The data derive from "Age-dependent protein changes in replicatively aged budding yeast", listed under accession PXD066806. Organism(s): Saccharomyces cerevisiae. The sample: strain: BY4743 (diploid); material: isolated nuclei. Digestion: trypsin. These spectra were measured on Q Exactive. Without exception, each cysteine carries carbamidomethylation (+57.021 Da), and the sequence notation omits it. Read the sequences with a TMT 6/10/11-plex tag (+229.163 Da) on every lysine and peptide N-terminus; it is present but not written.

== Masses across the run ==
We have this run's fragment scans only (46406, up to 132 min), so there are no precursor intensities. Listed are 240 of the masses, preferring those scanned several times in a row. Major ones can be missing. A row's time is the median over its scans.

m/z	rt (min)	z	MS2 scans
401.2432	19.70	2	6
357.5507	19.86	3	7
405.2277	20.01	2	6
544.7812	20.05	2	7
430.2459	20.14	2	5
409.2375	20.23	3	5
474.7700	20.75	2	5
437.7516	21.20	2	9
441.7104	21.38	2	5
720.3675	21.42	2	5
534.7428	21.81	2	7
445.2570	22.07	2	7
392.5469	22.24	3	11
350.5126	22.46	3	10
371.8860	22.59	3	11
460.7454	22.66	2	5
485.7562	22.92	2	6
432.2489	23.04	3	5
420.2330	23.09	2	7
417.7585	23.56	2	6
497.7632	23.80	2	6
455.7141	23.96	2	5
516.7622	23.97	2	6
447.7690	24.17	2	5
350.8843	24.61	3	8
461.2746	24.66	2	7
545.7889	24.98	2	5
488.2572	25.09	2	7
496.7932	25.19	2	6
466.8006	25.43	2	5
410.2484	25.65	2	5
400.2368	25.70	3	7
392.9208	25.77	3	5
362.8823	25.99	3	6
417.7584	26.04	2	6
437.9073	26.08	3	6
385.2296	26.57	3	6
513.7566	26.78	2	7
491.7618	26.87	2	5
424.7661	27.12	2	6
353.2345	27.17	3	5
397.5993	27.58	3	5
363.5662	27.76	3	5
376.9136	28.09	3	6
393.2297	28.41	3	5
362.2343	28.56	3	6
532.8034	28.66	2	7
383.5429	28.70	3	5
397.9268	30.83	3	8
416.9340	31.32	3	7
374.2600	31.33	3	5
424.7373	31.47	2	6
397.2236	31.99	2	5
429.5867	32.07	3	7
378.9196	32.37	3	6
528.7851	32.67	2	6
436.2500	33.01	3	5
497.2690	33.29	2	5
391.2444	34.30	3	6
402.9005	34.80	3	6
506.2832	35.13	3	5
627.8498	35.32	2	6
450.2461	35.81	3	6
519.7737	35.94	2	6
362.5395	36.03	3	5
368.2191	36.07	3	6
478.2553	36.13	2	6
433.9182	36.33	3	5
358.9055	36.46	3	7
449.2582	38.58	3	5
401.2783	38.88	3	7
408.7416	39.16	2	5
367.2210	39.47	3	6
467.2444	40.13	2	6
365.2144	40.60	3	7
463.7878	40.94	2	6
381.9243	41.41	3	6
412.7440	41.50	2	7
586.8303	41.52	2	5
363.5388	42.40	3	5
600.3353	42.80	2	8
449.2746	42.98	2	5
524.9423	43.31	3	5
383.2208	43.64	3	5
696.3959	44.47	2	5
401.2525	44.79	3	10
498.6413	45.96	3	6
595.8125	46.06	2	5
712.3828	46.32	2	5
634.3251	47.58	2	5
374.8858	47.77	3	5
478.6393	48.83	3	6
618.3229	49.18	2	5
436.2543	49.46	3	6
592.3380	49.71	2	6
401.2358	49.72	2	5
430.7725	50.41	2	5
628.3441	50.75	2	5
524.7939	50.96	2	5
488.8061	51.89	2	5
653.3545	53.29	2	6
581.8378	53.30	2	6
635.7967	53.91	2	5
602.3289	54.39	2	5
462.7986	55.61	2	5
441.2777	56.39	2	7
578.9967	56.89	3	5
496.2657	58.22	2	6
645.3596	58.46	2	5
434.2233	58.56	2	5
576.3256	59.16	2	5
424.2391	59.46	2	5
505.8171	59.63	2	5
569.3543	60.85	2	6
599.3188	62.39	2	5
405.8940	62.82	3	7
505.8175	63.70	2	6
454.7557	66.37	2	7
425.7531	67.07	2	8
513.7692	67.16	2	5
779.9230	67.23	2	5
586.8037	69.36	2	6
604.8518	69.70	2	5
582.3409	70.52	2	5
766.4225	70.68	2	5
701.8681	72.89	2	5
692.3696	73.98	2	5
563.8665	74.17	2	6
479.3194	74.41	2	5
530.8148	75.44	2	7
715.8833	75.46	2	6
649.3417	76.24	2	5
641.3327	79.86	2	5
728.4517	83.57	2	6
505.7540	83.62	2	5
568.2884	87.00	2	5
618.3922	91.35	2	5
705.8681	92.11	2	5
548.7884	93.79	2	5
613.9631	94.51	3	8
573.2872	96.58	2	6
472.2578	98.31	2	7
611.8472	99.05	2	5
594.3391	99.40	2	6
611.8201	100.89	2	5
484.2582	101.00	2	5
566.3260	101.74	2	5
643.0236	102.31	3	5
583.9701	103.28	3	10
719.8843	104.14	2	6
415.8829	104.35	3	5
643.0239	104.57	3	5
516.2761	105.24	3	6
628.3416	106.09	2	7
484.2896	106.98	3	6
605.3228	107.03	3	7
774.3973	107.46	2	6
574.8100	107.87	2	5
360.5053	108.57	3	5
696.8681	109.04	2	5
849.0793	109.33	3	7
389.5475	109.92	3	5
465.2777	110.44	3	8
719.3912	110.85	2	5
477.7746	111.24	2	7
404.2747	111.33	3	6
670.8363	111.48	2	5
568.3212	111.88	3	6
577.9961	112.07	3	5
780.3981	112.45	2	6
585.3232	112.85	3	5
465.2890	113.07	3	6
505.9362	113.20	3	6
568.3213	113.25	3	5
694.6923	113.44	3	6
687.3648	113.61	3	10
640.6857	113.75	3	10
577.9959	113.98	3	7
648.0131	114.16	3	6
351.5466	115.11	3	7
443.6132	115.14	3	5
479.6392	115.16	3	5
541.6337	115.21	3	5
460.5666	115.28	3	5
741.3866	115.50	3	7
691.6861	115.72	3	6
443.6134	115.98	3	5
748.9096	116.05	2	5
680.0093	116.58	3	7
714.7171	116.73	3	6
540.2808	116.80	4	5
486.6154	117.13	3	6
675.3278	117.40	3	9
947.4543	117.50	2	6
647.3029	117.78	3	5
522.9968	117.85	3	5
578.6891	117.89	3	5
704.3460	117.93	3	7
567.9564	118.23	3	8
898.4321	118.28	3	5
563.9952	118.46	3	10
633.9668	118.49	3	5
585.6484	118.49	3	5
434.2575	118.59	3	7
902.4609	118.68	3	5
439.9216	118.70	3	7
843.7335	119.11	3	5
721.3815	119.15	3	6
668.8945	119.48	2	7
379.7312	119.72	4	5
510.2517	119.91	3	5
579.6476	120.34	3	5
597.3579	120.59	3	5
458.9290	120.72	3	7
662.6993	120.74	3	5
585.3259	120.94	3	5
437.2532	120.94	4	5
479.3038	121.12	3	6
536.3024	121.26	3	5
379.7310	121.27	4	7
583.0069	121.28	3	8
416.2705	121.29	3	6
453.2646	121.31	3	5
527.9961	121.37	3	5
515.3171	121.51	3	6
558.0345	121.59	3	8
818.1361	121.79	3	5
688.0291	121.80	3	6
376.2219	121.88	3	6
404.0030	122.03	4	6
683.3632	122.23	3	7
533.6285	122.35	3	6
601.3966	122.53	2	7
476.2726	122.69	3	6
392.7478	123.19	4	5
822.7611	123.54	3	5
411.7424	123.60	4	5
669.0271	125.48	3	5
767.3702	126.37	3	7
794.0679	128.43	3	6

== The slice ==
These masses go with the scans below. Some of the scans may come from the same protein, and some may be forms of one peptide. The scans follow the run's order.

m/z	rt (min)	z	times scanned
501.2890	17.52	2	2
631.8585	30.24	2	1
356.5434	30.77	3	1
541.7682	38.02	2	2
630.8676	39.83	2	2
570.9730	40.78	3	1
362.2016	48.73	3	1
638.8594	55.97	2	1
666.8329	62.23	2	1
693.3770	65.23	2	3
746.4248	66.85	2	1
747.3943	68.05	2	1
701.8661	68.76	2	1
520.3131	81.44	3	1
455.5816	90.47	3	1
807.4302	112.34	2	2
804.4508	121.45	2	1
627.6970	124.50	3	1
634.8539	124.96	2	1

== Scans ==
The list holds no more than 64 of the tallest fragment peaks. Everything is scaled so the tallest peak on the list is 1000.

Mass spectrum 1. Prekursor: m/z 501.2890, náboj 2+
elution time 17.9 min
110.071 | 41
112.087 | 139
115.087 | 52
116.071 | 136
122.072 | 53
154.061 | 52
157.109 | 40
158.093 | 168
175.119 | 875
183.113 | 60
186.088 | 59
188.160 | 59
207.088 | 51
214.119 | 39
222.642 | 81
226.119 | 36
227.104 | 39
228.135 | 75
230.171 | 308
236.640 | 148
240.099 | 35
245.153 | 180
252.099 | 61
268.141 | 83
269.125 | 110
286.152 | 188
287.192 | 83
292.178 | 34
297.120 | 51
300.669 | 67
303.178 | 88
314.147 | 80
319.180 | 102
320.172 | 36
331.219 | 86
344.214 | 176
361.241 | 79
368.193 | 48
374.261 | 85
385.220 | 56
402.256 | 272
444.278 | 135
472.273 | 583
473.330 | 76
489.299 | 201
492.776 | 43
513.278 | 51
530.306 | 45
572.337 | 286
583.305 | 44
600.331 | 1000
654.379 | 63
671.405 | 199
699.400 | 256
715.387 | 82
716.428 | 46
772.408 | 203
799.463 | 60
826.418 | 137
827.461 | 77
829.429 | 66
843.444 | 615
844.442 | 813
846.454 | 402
Fragment ions:
  600.331 b4
  175.119 y1
  472.273 b3
  230.171 tag ion
  572.337 a4
  699.400 b5
  671.405 a5
  286.152 y2-NH3
  344.214 b2
  158.093 y1-NH3
  112.087 imm R-NH3
  444.278 a3
  303.178 y2
  287.192 b1
  715.387 y6
  314.147 internal GQQ
  827.461 b6
  799.463 a6
  385.220 y3-NH3
  513.278 y4-NH3
  530.306 y4
  583.305 b4-NH3
  492.776 p-NH3 2+
  157.109 y1-H2O
Best hit: GGQQVQR - 0.99

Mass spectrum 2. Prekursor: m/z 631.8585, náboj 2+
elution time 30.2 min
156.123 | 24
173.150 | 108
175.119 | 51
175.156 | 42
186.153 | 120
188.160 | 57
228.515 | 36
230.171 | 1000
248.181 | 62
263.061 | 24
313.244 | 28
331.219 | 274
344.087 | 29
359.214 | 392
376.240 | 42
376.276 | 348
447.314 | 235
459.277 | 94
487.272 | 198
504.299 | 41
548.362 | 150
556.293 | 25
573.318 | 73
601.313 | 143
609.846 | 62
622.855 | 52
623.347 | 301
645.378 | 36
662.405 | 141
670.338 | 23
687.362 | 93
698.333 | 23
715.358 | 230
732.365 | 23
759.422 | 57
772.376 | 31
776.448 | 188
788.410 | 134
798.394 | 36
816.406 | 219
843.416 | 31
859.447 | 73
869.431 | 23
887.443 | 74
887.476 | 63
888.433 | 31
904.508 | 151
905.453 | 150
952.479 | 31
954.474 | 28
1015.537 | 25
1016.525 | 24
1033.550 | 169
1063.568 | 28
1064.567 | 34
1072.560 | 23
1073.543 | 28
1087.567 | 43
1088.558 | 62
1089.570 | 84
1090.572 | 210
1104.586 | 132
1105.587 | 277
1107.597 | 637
Fragment ions:
  230.171 tag ion
  359.214 b1
  376.276 y1
  623.347 p-NH3 2+
  331.219 a1
  447.314 y2
  715.358 b4
  816.406 b5
  487.272 b2
  776.448 y5
  904.508 y6
  548.362 y3
  601.313 b3
  662.405 y4
  788.410 a5
  459.277 a2
  687.362 a4
  887.443 b6
  573.318 a3
  859.447 a6
  887.476 y6-NH3
  759.422 y5-NH3
  622.855 p-H2O 2+
  645.378 y4-NH3
  798.394 b5-H2O
  869.431 b6-H2O
  698.333 b4-NH3
Best hit: EQNNTAK - 0.99

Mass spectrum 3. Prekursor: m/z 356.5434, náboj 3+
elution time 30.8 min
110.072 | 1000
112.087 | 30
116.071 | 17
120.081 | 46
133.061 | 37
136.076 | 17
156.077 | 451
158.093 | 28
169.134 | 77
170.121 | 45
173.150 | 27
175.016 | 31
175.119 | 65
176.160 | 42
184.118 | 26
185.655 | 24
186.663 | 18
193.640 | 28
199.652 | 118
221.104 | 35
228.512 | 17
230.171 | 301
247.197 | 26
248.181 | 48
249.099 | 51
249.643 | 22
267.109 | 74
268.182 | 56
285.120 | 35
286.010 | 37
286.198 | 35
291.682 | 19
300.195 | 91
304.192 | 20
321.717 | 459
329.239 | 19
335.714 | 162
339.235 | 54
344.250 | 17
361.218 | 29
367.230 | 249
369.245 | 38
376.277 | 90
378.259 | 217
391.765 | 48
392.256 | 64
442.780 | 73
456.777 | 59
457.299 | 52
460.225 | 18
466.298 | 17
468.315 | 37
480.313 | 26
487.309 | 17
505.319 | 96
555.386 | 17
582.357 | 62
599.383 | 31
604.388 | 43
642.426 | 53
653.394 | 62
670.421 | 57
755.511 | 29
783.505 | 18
Fragment ions:
  110.072 imm H
  156.077 y1
  230.171 tag ion
  335.714 b4 2+
  300.195 b3 2+
  267.109 y2-H2O
  392.256 b5 2+
  653.394 b4-NH3
  582.357 b3-NH3
  456.777 b6 2+
  670.421 b4
  642.426 a4
  468.315 b2-NH3
  285.120 y2
  599.383 b3
  112.087 imm R-NH3
  755.511 a5
  193.640 b1 2+
  291.682 b3-NH3 2+
  783.505 b5
Best hit: RVNAIEH - 0.95

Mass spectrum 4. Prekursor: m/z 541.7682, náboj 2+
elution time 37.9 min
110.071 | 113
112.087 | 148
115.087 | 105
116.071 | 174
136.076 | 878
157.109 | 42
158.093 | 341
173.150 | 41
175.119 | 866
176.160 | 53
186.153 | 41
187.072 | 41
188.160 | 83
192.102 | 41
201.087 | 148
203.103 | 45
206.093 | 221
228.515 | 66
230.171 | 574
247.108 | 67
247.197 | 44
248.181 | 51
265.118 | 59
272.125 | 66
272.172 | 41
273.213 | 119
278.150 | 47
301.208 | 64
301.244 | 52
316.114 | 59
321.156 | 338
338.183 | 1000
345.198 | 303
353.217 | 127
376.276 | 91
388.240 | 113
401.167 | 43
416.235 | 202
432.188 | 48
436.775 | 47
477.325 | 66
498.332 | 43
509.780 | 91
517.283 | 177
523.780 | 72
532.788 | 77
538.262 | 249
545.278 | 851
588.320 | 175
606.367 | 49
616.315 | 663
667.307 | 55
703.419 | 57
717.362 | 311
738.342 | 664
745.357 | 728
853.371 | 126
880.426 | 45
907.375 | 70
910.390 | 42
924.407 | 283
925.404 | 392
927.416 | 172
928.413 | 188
Fragment ions:
  338.183 y2
  136.076 imm Y
  175.119 y1
  545.278 b3
  745.357 b5
  738.342 y6
  616.315 b4
  230.171 tag ion
  158.093 y1-NH3
  321.156 y2-NH3
  717.362 a5
  345.198 b1
  538.262 y4
  416.235 b2
  517.283 a3
  588.320 a4
  201.087 internal AE
  112.087 imm R-NH3
  388.240 a2
  272.125 internal AEA
  667.307 y5
  401.167 internal AEAE
  157.109 y1-H2O
Best hit: DAEAEYR - 0.99

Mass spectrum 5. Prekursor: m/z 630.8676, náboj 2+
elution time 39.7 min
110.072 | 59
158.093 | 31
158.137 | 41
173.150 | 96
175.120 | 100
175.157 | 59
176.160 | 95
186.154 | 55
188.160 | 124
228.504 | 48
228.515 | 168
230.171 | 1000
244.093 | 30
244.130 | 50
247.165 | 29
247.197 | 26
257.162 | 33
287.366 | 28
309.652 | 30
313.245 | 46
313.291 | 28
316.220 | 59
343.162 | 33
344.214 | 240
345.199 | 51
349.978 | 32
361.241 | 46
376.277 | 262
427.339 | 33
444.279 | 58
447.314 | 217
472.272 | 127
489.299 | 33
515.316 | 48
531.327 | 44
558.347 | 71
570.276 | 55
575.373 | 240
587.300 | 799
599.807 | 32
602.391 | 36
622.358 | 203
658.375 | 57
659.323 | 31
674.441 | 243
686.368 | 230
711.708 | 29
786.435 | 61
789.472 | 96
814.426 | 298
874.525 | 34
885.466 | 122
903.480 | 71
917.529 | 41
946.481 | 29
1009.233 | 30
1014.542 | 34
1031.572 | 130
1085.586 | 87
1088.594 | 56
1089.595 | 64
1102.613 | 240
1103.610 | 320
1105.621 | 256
Fragment ions:
  230.171 tag ion
  587.300 b3
  814.426 b5
  376.277 y1
  674.441 y4
  344.214 b1
  575.373 y3
  686.368 b4
  447.314 y2
  622.358 p-NH3 2+
  472.272 b2
  885.466 b6
  789.472 y5
  558.347 y3-NH3
  786.435 a5
  316.220 a1
  444.279 a2
  658.375 a4
  570.276 b3-NH3
  917.529 y6
  343.162 internal QDV
  244.093 internal QD
Best hit: NQDVQAK - 0.99

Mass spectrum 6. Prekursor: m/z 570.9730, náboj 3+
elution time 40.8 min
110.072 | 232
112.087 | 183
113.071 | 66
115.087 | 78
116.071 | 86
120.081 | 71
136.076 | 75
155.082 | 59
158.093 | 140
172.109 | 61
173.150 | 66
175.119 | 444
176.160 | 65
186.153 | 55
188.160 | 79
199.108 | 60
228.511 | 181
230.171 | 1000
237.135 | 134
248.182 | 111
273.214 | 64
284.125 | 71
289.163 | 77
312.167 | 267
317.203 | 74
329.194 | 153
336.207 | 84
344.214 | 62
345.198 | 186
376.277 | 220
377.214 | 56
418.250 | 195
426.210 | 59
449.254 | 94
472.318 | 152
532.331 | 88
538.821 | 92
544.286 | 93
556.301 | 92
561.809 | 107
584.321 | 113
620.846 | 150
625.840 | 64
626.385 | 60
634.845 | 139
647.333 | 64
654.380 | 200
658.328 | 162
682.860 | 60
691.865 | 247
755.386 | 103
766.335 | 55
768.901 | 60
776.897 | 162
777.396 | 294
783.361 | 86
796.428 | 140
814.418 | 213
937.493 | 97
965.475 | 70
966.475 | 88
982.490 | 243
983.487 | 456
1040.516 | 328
Fragment ions:
  230.171 tag ion
  175.119 y1
  1040.516 y10
  312.167 y3-NH3
  691.865 b11 2+
  814.418 y8
  654.380 b4-NH3
  418.250 b2
  112.087 imm R-NH3
  658.328 y6
  329.194 y3
  158.093 y1-NH3
  634.845 b10 2+
  584.321 b9 2+
  937.493 b7-NH3
  449.254 b6 2+
  544.286 y5
  336.207 b4 2+
  317.203 b1
  284.125 internal PEG
  647.333 y12 2+
  625.840 b10-H2O 2+
  768.901 b13 2+
  682.860 b11-H2O 2+
  426.210 y4-NH3
Best hit: STPRPEGVNTNPGR - 0.99

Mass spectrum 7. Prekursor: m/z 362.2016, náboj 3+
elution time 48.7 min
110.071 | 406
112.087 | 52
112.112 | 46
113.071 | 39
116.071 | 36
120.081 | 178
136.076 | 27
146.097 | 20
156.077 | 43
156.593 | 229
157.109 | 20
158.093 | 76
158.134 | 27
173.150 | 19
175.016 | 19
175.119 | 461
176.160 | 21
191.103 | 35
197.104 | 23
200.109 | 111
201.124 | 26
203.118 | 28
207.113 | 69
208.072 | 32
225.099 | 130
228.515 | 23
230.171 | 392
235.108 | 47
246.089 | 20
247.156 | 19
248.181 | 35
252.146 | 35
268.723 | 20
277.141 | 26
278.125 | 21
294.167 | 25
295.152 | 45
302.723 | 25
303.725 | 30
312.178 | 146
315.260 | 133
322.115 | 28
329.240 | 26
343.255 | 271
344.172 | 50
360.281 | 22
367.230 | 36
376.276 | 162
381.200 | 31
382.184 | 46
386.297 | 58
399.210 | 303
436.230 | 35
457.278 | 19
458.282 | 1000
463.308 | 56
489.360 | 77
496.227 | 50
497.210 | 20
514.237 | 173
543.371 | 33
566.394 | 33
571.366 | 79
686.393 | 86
Fragment ions:
  458.282 b2
  175.119 y1
  110.071 imm H
  230.171 tag ion
  399.210 y3
  343.255 b1
  156.593 y2 2+
  514.237 y4
  312.178 y2
  315.260 a1
  225.099 internal SH
  200.109 y3 2+
  686.393 b4
  571.366 b3
  158.093 y1-NH3
  112.087 imm R-NH3
  496.227 y4-H2O
  382.184 y3-NH3
  295.152 y2-NH3
  191.103 y3-H2O 2+
  543.371 a3
  381.200 y3-H2O
  294.167 y2-H2O
  197.104 internal SH-CO
  157.109 y1-H2O
  497.210 y4-NH3
Best hit: IDLDSHR - 0.99

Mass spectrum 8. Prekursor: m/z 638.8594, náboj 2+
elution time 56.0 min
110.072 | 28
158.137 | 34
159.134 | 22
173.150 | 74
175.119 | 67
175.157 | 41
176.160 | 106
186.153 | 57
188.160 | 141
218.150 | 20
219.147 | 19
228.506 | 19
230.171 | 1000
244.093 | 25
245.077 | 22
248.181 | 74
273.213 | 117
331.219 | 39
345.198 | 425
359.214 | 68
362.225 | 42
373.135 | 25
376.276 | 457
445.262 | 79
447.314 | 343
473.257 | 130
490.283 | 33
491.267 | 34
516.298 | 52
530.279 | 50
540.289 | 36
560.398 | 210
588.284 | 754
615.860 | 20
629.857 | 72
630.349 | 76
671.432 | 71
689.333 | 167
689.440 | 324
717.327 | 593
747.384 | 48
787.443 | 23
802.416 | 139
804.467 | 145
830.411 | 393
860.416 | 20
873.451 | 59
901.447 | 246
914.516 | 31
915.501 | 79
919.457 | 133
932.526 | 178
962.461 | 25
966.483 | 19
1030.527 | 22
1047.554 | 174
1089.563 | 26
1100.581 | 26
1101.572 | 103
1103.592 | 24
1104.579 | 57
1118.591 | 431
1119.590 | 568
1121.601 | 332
Fragment ions:
  230.171 tag ion
  588.284 b3
  717.327 b4
  376.276 y1
  345.198 b1
  830.411 b5
  447.314 y2
  689.440 y4
  901.447 b6
  560.398 y3
  932.526 y6
  689.333 a4
  804.467 y5
  802.416 a5
  473.257 b2
  915.501 y6-NH3
  445.262 a2
  630.349 p-NH3 2+
  629.857 p-H2O 2+
  671.432 y4-H2O
  873.451 a6
  914.516 y6-H2O
  244.093 internal QD
  373.135 internal QDE
  787.443 y5-NH3
  245.077 internal DE
Best hit: DQDELAK - 0.99

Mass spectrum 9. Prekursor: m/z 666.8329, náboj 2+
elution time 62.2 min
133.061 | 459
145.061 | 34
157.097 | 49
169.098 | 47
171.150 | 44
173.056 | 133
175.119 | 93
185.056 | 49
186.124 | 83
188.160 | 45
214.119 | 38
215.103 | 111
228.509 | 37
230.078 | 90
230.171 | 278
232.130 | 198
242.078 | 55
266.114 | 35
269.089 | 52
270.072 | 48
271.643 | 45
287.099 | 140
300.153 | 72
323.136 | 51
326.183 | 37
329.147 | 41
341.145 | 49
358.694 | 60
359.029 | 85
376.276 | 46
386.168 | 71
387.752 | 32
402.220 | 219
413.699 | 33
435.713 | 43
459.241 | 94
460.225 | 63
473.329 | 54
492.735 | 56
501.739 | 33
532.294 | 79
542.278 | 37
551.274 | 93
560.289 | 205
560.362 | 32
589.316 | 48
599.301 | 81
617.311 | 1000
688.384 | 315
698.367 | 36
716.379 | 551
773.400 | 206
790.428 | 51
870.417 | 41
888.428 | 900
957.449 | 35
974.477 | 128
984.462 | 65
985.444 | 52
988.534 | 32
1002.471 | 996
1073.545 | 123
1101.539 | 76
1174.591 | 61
Fragment ions:
  617.311 b5
  1002.471 b9
  888.428 b8
  716.379 b6
  133.061 y1
  688.384 a6
  230.171 tag ion
  402.220 b2
  773.400 b7
  560.289 b4
  232.130 y2
  287.099 internal GDN
  173.056 internal DG
  974.477 a9
  1073.545 a10
  215.103 y2-NH3
  459.241 b3
  230.078 internal DN
  599.301 b5-H2O
  532.294 a4
  1101.539 b10
  386.168 internal VGDN
  984.462 b9-H2O
  985.444 b9-NH3
  157.097 internal GV
  589.316 a5
  329.147 internal DNV
  870.417 b8-H2O
  214.119 y2-H2O
  542.278 b4-H2O
  698.367 b6-H2O
  145.061 internal DG-CO
Best hit: GDGTGVGDNVVN - 0.99

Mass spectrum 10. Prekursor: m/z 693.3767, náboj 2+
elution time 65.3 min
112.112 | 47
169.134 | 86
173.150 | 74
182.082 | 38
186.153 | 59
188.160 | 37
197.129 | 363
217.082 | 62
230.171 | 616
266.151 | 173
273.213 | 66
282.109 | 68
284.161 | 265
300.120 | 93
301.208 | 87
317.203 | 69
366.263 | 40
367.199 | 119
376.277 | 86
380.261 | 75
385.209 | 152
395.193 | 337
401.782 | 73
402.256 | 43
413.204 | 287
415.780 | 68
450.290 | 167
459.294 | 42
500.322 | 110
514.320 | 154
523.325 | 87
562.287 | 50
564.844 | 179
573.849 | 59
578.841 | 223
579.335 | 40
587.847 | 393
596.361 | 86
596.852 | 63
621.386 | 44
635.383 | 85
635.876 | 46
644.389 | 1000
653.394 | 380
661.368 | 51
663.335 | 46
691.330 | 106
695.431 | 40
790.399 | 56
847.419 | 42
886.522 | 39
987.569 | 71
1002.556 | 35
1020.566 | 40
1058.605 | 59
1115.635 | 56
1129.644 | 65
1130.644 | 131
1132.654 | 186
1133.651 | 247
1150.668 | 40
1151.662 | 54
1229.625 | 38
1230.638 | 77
Fragment ions:
  230.171 tag ion
  691.330 b4
  376.277 y1
  596.361 y3
  317.203 b1
  790.399 b5
  562.287 b3
  663.335 a4
  847.419 b6
  579.335 y3-NH3
  695.431 y4
Best hit: SMNEVGYK - 0.90

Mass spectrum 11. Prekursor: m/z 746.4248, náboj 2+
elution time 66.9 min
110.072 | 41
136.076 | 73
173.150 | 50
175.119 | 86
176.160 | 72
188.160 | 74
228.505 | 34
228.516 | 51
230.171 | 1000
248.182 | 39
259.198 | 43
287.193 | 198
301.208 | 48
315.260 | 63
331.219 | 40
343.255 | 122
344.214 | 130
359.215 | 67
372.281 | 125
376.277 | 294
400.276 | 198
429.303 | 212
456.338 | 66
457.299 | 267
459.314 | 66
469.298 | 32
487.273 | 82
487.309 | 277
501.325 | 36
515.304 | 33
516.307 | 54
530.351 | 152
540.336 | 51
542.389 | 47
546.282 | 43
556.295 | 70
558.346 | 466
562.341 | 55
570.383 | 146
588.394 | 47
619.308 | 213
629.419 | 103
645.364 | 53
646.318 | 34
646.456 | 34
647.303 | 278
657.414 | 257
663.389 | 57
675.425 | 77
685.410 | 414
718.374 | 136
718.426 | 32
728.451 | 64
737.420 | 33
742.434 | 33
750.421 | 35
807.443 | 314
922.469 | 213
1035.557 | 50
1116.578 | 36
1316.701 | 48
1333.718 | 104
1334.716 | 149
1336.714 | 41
Fragment ions:
  230.171 tag ion
  685.410 b5
  807.443 y6
  376.277 y1
  487.309 y2-H2O
  457.299 b3
  657.414 a5
  922.469 y7
  429.303 a3
  287.193 b1
  570.383 b4
  344.214 b2
  663.389 y4
  562.341 y3
  1035.557 y8
  542.389 a4
  259.198 a1
  1116.578 b10
  750.421 y5
  737.420 p-H2O 2+
  742.434 b6
Best hit: GGIIN[Deamidated]GSTGEK - 0.99

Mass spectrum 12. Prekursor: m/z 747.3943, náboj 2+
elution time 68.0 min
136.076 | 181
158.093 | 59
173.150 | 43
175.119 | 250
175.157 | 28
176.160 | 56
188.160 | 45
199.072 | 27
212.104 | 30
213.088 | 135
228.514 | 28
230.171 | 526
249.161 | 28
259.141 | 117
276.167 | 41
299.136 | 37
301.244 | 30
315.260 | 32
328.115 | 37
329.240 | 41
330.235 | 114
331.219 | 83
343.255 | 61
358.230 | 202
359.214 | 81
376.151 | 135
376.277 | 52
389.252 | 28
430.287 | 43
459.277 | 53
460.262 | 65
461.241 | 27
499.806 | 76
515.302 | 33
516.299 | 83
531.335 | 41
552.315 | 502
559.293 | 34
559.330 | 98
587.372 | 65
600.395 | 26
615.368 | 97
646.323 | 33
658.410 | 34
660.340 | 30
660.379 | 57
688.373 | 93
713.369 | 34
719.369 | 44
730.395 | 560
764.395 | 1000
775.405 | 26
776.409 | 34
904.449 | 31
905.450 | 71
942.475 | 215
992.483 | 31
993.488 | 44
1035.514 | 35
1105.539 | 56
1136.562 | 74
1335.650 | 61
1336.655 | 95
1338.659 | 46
Fragment ions:
  764.395 y6
  730.395 b5
  230.171 tag ion
  552.315 y4
  175.119 y1
  942.475 b7
  358.230 b1
  136.076 imm Y
  213.088 internal DP
  376.151 internal PDY
  259.141 y2-NH3
  330.235 a1
  615.368 b4
  516.299 b3
  1136.562 y10
  587.372 a4
  158.093 y1-NH3
  1105.539 b8
  459.277 b2
  276.167 y2
  328.115 internal DPD
  1035.514 y9
  713.369 b5-NH3
  389.252 y3
Best hit: QTGVDPDYITR - 0.99

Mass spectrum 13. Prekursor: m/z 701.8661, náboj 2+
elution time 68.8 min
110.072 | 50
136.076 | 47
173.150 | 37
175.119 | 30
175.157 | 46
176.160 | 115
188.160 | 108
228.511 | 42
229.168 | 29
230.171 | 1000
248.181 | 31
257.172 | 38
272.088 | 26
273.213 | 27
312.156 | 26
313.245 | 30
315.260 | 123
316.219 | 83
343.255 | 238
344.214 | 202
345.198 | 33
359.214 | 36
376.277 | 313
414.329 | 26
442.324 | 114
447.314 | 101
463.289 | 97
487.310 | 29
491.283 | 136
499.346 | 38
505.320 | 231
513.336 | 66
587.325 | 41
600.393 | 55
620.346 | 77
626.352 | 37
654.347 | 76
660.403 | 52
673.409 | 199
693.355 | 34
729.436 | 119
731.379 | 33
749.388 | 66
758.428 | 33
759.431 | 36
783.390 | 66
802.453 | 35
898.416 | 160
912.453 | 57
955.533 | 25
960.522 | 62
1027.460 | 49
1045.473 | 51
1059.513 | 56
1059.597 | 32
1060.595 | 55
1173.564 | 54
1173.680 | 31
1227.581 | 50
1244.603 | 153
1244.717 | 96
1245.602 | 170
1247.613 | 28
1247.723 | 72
Fragment ions:
  230.171 tag ion
  376.277 y1
  505.320 y2
  344.214 b1
  898.416 b5
  491.283 b2
  463.289 a2
  316.219 a1
  620.346 y3
  654.347 b3
  783.390 b4
  749.388 y4
  912.453 y5
  1059.513 y6
  1027.460 b6
  136.076 imm Y
  626.352 a3
  693.355 p-NH3 2+
  731.379 y4-H2O
  487.310 y2-H2O
Best hit: NFYEDEK - 0.99
Likely co-fragmented peptide: LVGTEPEAK/2 at m/z 701.42, with b2 442.324, y2 447.314, b3 499.346, b4 600.393, y4 673.409, b5 729.436, y5 802.453, b7 955.533, y7 960.522, y8 1059.597

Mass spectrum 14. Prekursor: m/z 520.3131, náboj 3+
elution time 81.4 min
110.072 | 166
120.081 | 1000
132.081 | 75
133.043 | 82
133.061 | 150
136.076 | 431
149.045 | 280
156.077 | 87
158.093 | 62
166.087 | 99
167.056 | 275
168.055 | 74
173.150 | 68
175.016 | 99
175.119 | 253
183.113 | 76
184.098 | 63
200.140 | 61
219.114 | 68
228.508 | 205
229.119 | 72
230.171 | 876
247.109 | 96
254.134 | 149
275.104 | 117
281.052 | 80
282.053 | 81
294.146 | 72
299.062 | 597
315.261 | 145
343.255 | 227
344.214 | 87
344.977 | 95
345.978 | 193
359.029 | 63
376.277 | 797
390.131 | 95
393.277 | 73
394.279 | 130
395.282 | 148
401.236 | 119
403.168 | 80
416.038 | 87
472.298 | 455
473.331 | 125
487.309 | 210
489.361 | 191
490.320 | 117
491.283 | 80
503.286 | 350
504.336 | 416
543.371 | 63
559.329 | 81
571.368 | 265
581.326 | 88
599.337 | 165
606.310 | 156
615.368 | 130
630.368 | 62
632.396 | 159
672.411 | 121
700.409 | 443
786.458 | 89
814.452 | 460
Fragment ions:
  230.171 tag ion
  376.277 y1
  814.452 b5
  472.298 b2
  700.409 b4
  504.336 y2
  571.368 b3
  343.255 b1
  487.309 y2-NH3
  632.396 y3
  315.261 a1
  615.368 y3-NH3
  672.411 a4
  786.458 a5
  543.371 a3
Best hit: LEVENLQQK - 0.99

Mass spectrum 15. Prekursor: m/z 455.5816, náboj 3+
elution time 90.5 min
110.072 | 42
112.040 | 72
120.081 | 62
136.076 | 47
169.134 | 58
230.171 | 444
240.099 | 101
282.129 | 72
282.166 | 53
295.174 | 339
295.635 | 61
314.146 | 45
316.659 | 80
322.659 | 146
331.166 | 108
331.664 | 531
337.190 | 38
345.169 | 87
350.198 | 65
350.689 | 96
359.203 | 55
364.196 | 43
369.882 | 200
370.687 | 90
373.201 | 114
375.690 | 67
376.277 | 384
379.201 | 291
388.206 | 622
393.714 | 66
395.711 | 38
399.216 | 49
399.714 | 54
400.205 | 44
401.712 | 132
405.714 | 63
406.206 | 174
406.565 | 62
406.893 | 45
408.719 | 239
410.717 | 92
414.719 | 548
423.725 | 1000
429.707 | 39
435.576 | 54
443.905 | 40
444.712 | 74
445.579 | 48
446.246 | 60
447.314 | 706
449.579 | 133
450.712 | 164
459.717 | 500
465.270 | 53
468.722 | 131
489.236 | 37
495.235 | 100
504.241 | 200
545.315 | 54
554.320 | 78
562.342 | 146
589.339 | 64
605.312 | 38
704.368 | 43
Fragment ions: none
Best hit: unidentified

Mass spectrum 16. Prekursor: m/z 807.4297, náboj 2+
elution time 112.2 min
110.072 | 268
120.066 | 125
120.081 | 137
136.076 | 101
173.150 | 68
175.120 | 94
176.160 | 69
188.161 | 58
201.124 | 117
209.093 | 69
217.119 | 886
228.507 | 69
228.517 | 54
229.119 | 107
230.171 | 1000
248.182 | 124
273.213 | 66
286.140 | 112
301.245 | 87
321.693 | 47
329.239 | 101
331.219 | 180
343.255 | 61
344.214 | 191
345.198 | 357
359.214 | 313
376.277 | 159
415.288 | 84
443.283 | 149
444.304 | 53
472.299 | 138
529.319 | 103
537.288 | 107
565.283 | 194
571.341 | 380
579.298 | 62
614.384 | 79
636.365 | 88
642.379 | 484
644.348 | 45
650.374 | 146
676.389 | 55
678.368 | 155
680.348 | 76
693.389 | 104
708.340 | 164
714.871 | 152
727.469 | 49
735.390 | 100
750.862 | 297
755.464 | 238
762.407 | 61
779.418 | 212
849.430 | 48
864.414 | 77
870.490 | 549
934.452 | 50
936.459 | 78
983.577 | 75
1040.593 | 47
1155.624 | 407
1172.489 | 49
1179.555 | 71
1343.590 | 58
Fragment ions:
  230.171 tag ion
  217.119 y2
  870.490 b6
  642.379 b4
  1155.624 b9
  571.341 b3
  755.464 b5
  344.214 b1
  443.283 b2
  120.066 y1
  286.140 internal DLG
  415.288 a2
  614.384 a4
  983.577 b7
  727.469 a5
  1040.593 b8
Best hit: NVQAIDLGDIEPT - 0.99

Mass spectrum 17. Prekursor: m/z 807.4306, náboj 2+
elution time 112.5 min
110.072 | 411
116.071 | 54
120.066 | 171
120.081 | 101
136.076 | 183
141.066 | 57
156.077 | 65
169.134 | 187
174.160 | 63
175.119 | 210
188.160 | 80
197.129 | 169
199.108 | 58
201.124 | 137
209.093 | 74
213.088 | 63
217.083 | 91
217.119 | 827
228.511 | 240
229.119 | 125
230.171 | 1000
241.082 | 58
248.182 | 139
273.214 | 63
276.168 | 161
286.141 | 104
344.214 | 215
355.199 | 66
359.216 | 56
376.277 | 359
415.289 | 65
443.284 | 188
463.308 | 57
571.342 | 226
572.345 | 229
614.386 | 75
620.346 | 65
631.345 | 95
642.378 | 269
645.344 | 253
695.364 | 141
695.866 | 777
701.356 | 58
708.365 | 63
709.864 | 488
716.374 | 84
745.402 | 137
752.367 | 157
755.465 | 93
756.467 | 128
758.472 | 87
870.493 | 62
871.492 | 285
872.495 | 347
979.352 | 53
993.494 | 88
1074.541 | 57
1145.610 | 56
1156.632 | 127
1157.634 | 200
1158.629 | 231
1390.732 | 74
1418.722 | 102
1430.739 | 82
The same precursor as scan 16 and at about the same time. Shared peaks include that scan's b1, b2, b3, b4, b5, b6, y1 and y2.
Fragment ions:
  230.171 tag ion
  217.119 y2
  642.378 b4
  571.342 b3
  344.214 b1
  443.284 b2
  120.066 y1
  755.465 b5
  614.386 a4
  415.289 a2
  870.493 b6
  199.108 y2-H2O
Best hit: NVQAIDLGDIEPT - 0.99

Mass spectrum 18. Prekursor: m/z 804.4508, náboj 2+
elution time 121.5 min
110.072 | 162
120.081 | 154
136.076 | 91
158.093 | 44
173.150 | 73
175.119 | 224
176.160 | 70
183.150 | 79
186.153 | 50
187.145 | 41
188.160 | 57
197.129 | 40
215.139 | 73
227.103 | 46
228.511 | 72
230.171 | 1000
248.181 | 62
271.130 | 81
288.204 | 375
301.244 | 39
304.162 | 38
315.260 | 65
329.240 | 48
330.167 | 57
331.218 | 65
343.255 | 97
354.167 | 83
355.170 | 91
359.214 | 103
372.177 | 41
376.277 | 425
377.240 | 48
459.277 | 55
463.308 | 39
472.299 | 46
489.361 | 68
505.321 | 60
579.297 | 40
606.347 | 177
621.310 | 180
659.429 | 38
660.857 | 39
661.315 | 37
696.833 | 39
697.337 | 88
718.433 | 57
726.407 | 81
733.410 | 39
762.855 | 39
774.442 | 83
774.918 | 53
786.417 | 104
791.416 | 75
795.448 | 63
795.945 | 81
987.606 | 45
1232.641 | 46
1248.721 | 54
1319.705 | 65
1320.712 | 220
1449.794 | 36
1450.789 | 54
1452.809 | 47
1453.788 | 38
Fragment ions:
  230.171 tag ion
  376.277 y1
  621.310 b3
  120.081 imm F
  795.945 p-NH3 2+
  791.416 b5
  795.448 p-H2O 2+
  718.433 y5
  377.240 b1
  1232.641 b10
  987.606 y8
Best hit: FEDLGVGGLDK - 0.99

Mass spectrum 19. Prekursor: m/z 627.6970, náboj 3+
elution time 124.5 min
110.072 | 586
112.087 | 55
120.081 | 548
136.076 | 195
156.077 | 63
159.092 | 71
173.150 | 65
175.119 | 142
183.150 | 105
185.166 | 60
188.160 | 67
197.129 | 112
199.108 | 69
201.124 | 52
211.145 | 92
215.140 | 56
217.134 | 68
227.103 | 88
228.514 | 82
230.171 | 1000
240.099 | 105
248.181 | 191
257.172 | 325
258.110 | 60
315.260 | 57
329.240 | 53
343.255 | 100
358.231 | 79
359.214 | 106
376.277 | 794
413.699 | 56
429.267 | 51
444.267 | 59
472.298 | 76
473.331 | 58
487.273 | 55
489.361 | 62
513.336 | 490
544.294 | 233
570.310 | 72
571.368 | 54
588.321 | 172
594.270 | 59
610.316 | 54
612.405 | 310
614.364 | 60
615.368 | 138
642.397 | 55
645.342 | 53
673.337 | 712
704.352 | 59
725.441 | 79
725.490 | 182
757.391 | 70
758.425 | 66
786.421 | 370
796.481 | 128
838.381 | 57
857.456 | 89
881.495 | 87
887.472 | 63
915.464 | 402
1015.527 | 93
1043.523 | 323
Fragment ions:
  230.171 tag ion
  376.277 y1
  673.337 b4
  110.072 imm H
  513.336 y2
  915.464 b6
  786.421 b5
  257.172 y2 2+
  1043.523 b7
  612.405 y3
  544.294 b3
  725.490 y4
  240.099 internal EQ-H2O
  1015.527 a7
  358.231 b1
  758.425 a5
  887.472 a6
  258.110 internal EQ
  645.342 a4
  429.267 b2
Best hit: QADEIEQILVHK - 0.99

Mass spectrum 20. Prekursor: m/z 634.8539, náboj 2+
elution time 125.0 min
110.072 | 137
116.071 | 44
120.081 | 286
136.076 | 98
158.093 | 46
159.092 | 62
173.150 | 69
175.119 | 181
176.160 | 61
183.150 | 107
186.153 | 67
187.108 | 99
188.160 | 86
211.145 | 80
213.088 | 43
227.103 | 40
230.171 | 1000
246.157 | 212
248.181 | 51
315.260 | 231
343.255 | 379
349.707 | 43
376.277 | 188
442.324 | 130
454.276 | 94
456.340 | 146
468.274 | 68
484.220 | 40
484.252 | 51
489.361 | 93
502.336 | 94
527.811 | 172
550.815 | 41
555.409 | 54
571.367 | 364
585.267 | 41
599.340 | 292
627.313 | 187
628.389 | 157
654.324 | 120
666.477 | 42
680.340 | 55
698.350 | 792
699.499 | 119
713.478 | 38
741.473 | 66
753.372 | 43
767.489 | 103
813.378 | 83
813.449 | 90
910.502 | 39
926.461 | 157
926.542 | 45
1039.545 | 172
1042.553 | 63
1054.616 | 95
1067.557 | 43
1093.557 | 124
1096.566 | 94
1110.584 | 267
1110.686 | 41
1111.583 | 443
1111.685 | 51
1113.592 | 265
Fragment ions:
  230.171 tag ion
  698.350 y6
  343.255 b1
  571.367 b3
  315.260 a1
  175.119 y1
  926.461 y8
  456.340 b2
  110.072 imm H
  813.378 y7
  680.340 y6-H2O
  158.093 y1-NH3
  585.267 y5
Best hit: IIDLSADHR - 0.30

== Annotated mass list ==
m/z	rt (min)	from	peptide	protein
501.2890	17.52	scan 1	GGQQVQR	VMA8
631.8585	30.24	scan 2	EQNNTAK	NSA2
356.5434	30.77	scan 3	RVNAIEH	VMA8
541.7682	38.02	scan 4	DAEAEYR	SEC18
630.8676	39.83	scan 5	NQDVQAK	SEC18
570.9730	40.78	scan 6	STPRPEGVNTNPGR	ARG5,6
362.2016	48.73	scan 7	IDLDSHR	TAT1 (or a close relative)
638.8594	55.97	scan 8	DQDELAK	SEC18
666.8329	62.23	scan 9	GDGTGVGDNVVN	SEC18
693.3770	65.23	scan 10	SMNEVGYK	TAT1
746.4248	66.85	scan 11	GGIIN[Deamidated]GSTGEK	ARG5,6
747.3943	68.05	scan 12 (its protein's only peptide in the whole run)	QTGVDPDYITR	MRPS5 (rests on one peptide)
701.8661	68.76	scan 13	NFYEDEK	ARG5,6
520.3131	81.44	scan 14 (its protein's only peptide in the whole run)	LEVENLQQK	GPC1 (rests on one peptide)
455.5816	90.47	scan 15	unassigned	-
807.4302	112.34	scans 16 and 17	NVQAIDLGDIEPT	SEC18
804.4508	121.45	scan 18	FEDLGVGGLDK	SEC18
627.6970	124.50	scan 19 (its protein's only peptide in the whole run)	QADEIEQILVHK	ARC19 (rests on one peptide)
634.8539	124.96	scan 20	IIDLSADHR (only a guess)	ARG5,6, if the peptide is right

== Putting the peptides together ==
- Scans 1 and 3: 2 peptides of V-type proton ATPase subunit D (VMA8, P32610). These scans cover residues 128-134 and 169-175 of its 256 residues.
- Scans 4, 5, 8, 9, 16, 17 and 18: 6 peptides of Vesicular-fusion protein SEC18 (SEC18, P18759). These scans cover residues 94-100, 135-141, 173-185, 236-246, 329-335 and 362-373 of its 758 residues.
- Scans 6, 11 and 13: 3 peptides of Protein ARG5,6, mitochondrial (ARG5,6, Q01217). These scans cover residues 273-283, 529-542 and 782-788 of its 863 residues. Scan 20 may belong here too.
- Scans 7 and 10: 2 peptides of Valine/tyrosine/tryptophan amino-acid permease 1 (TAT1, P38085). These scans cover residues 483-490 and 564-570 of its 619 residues. 1 of the peptides could also come from a close relative.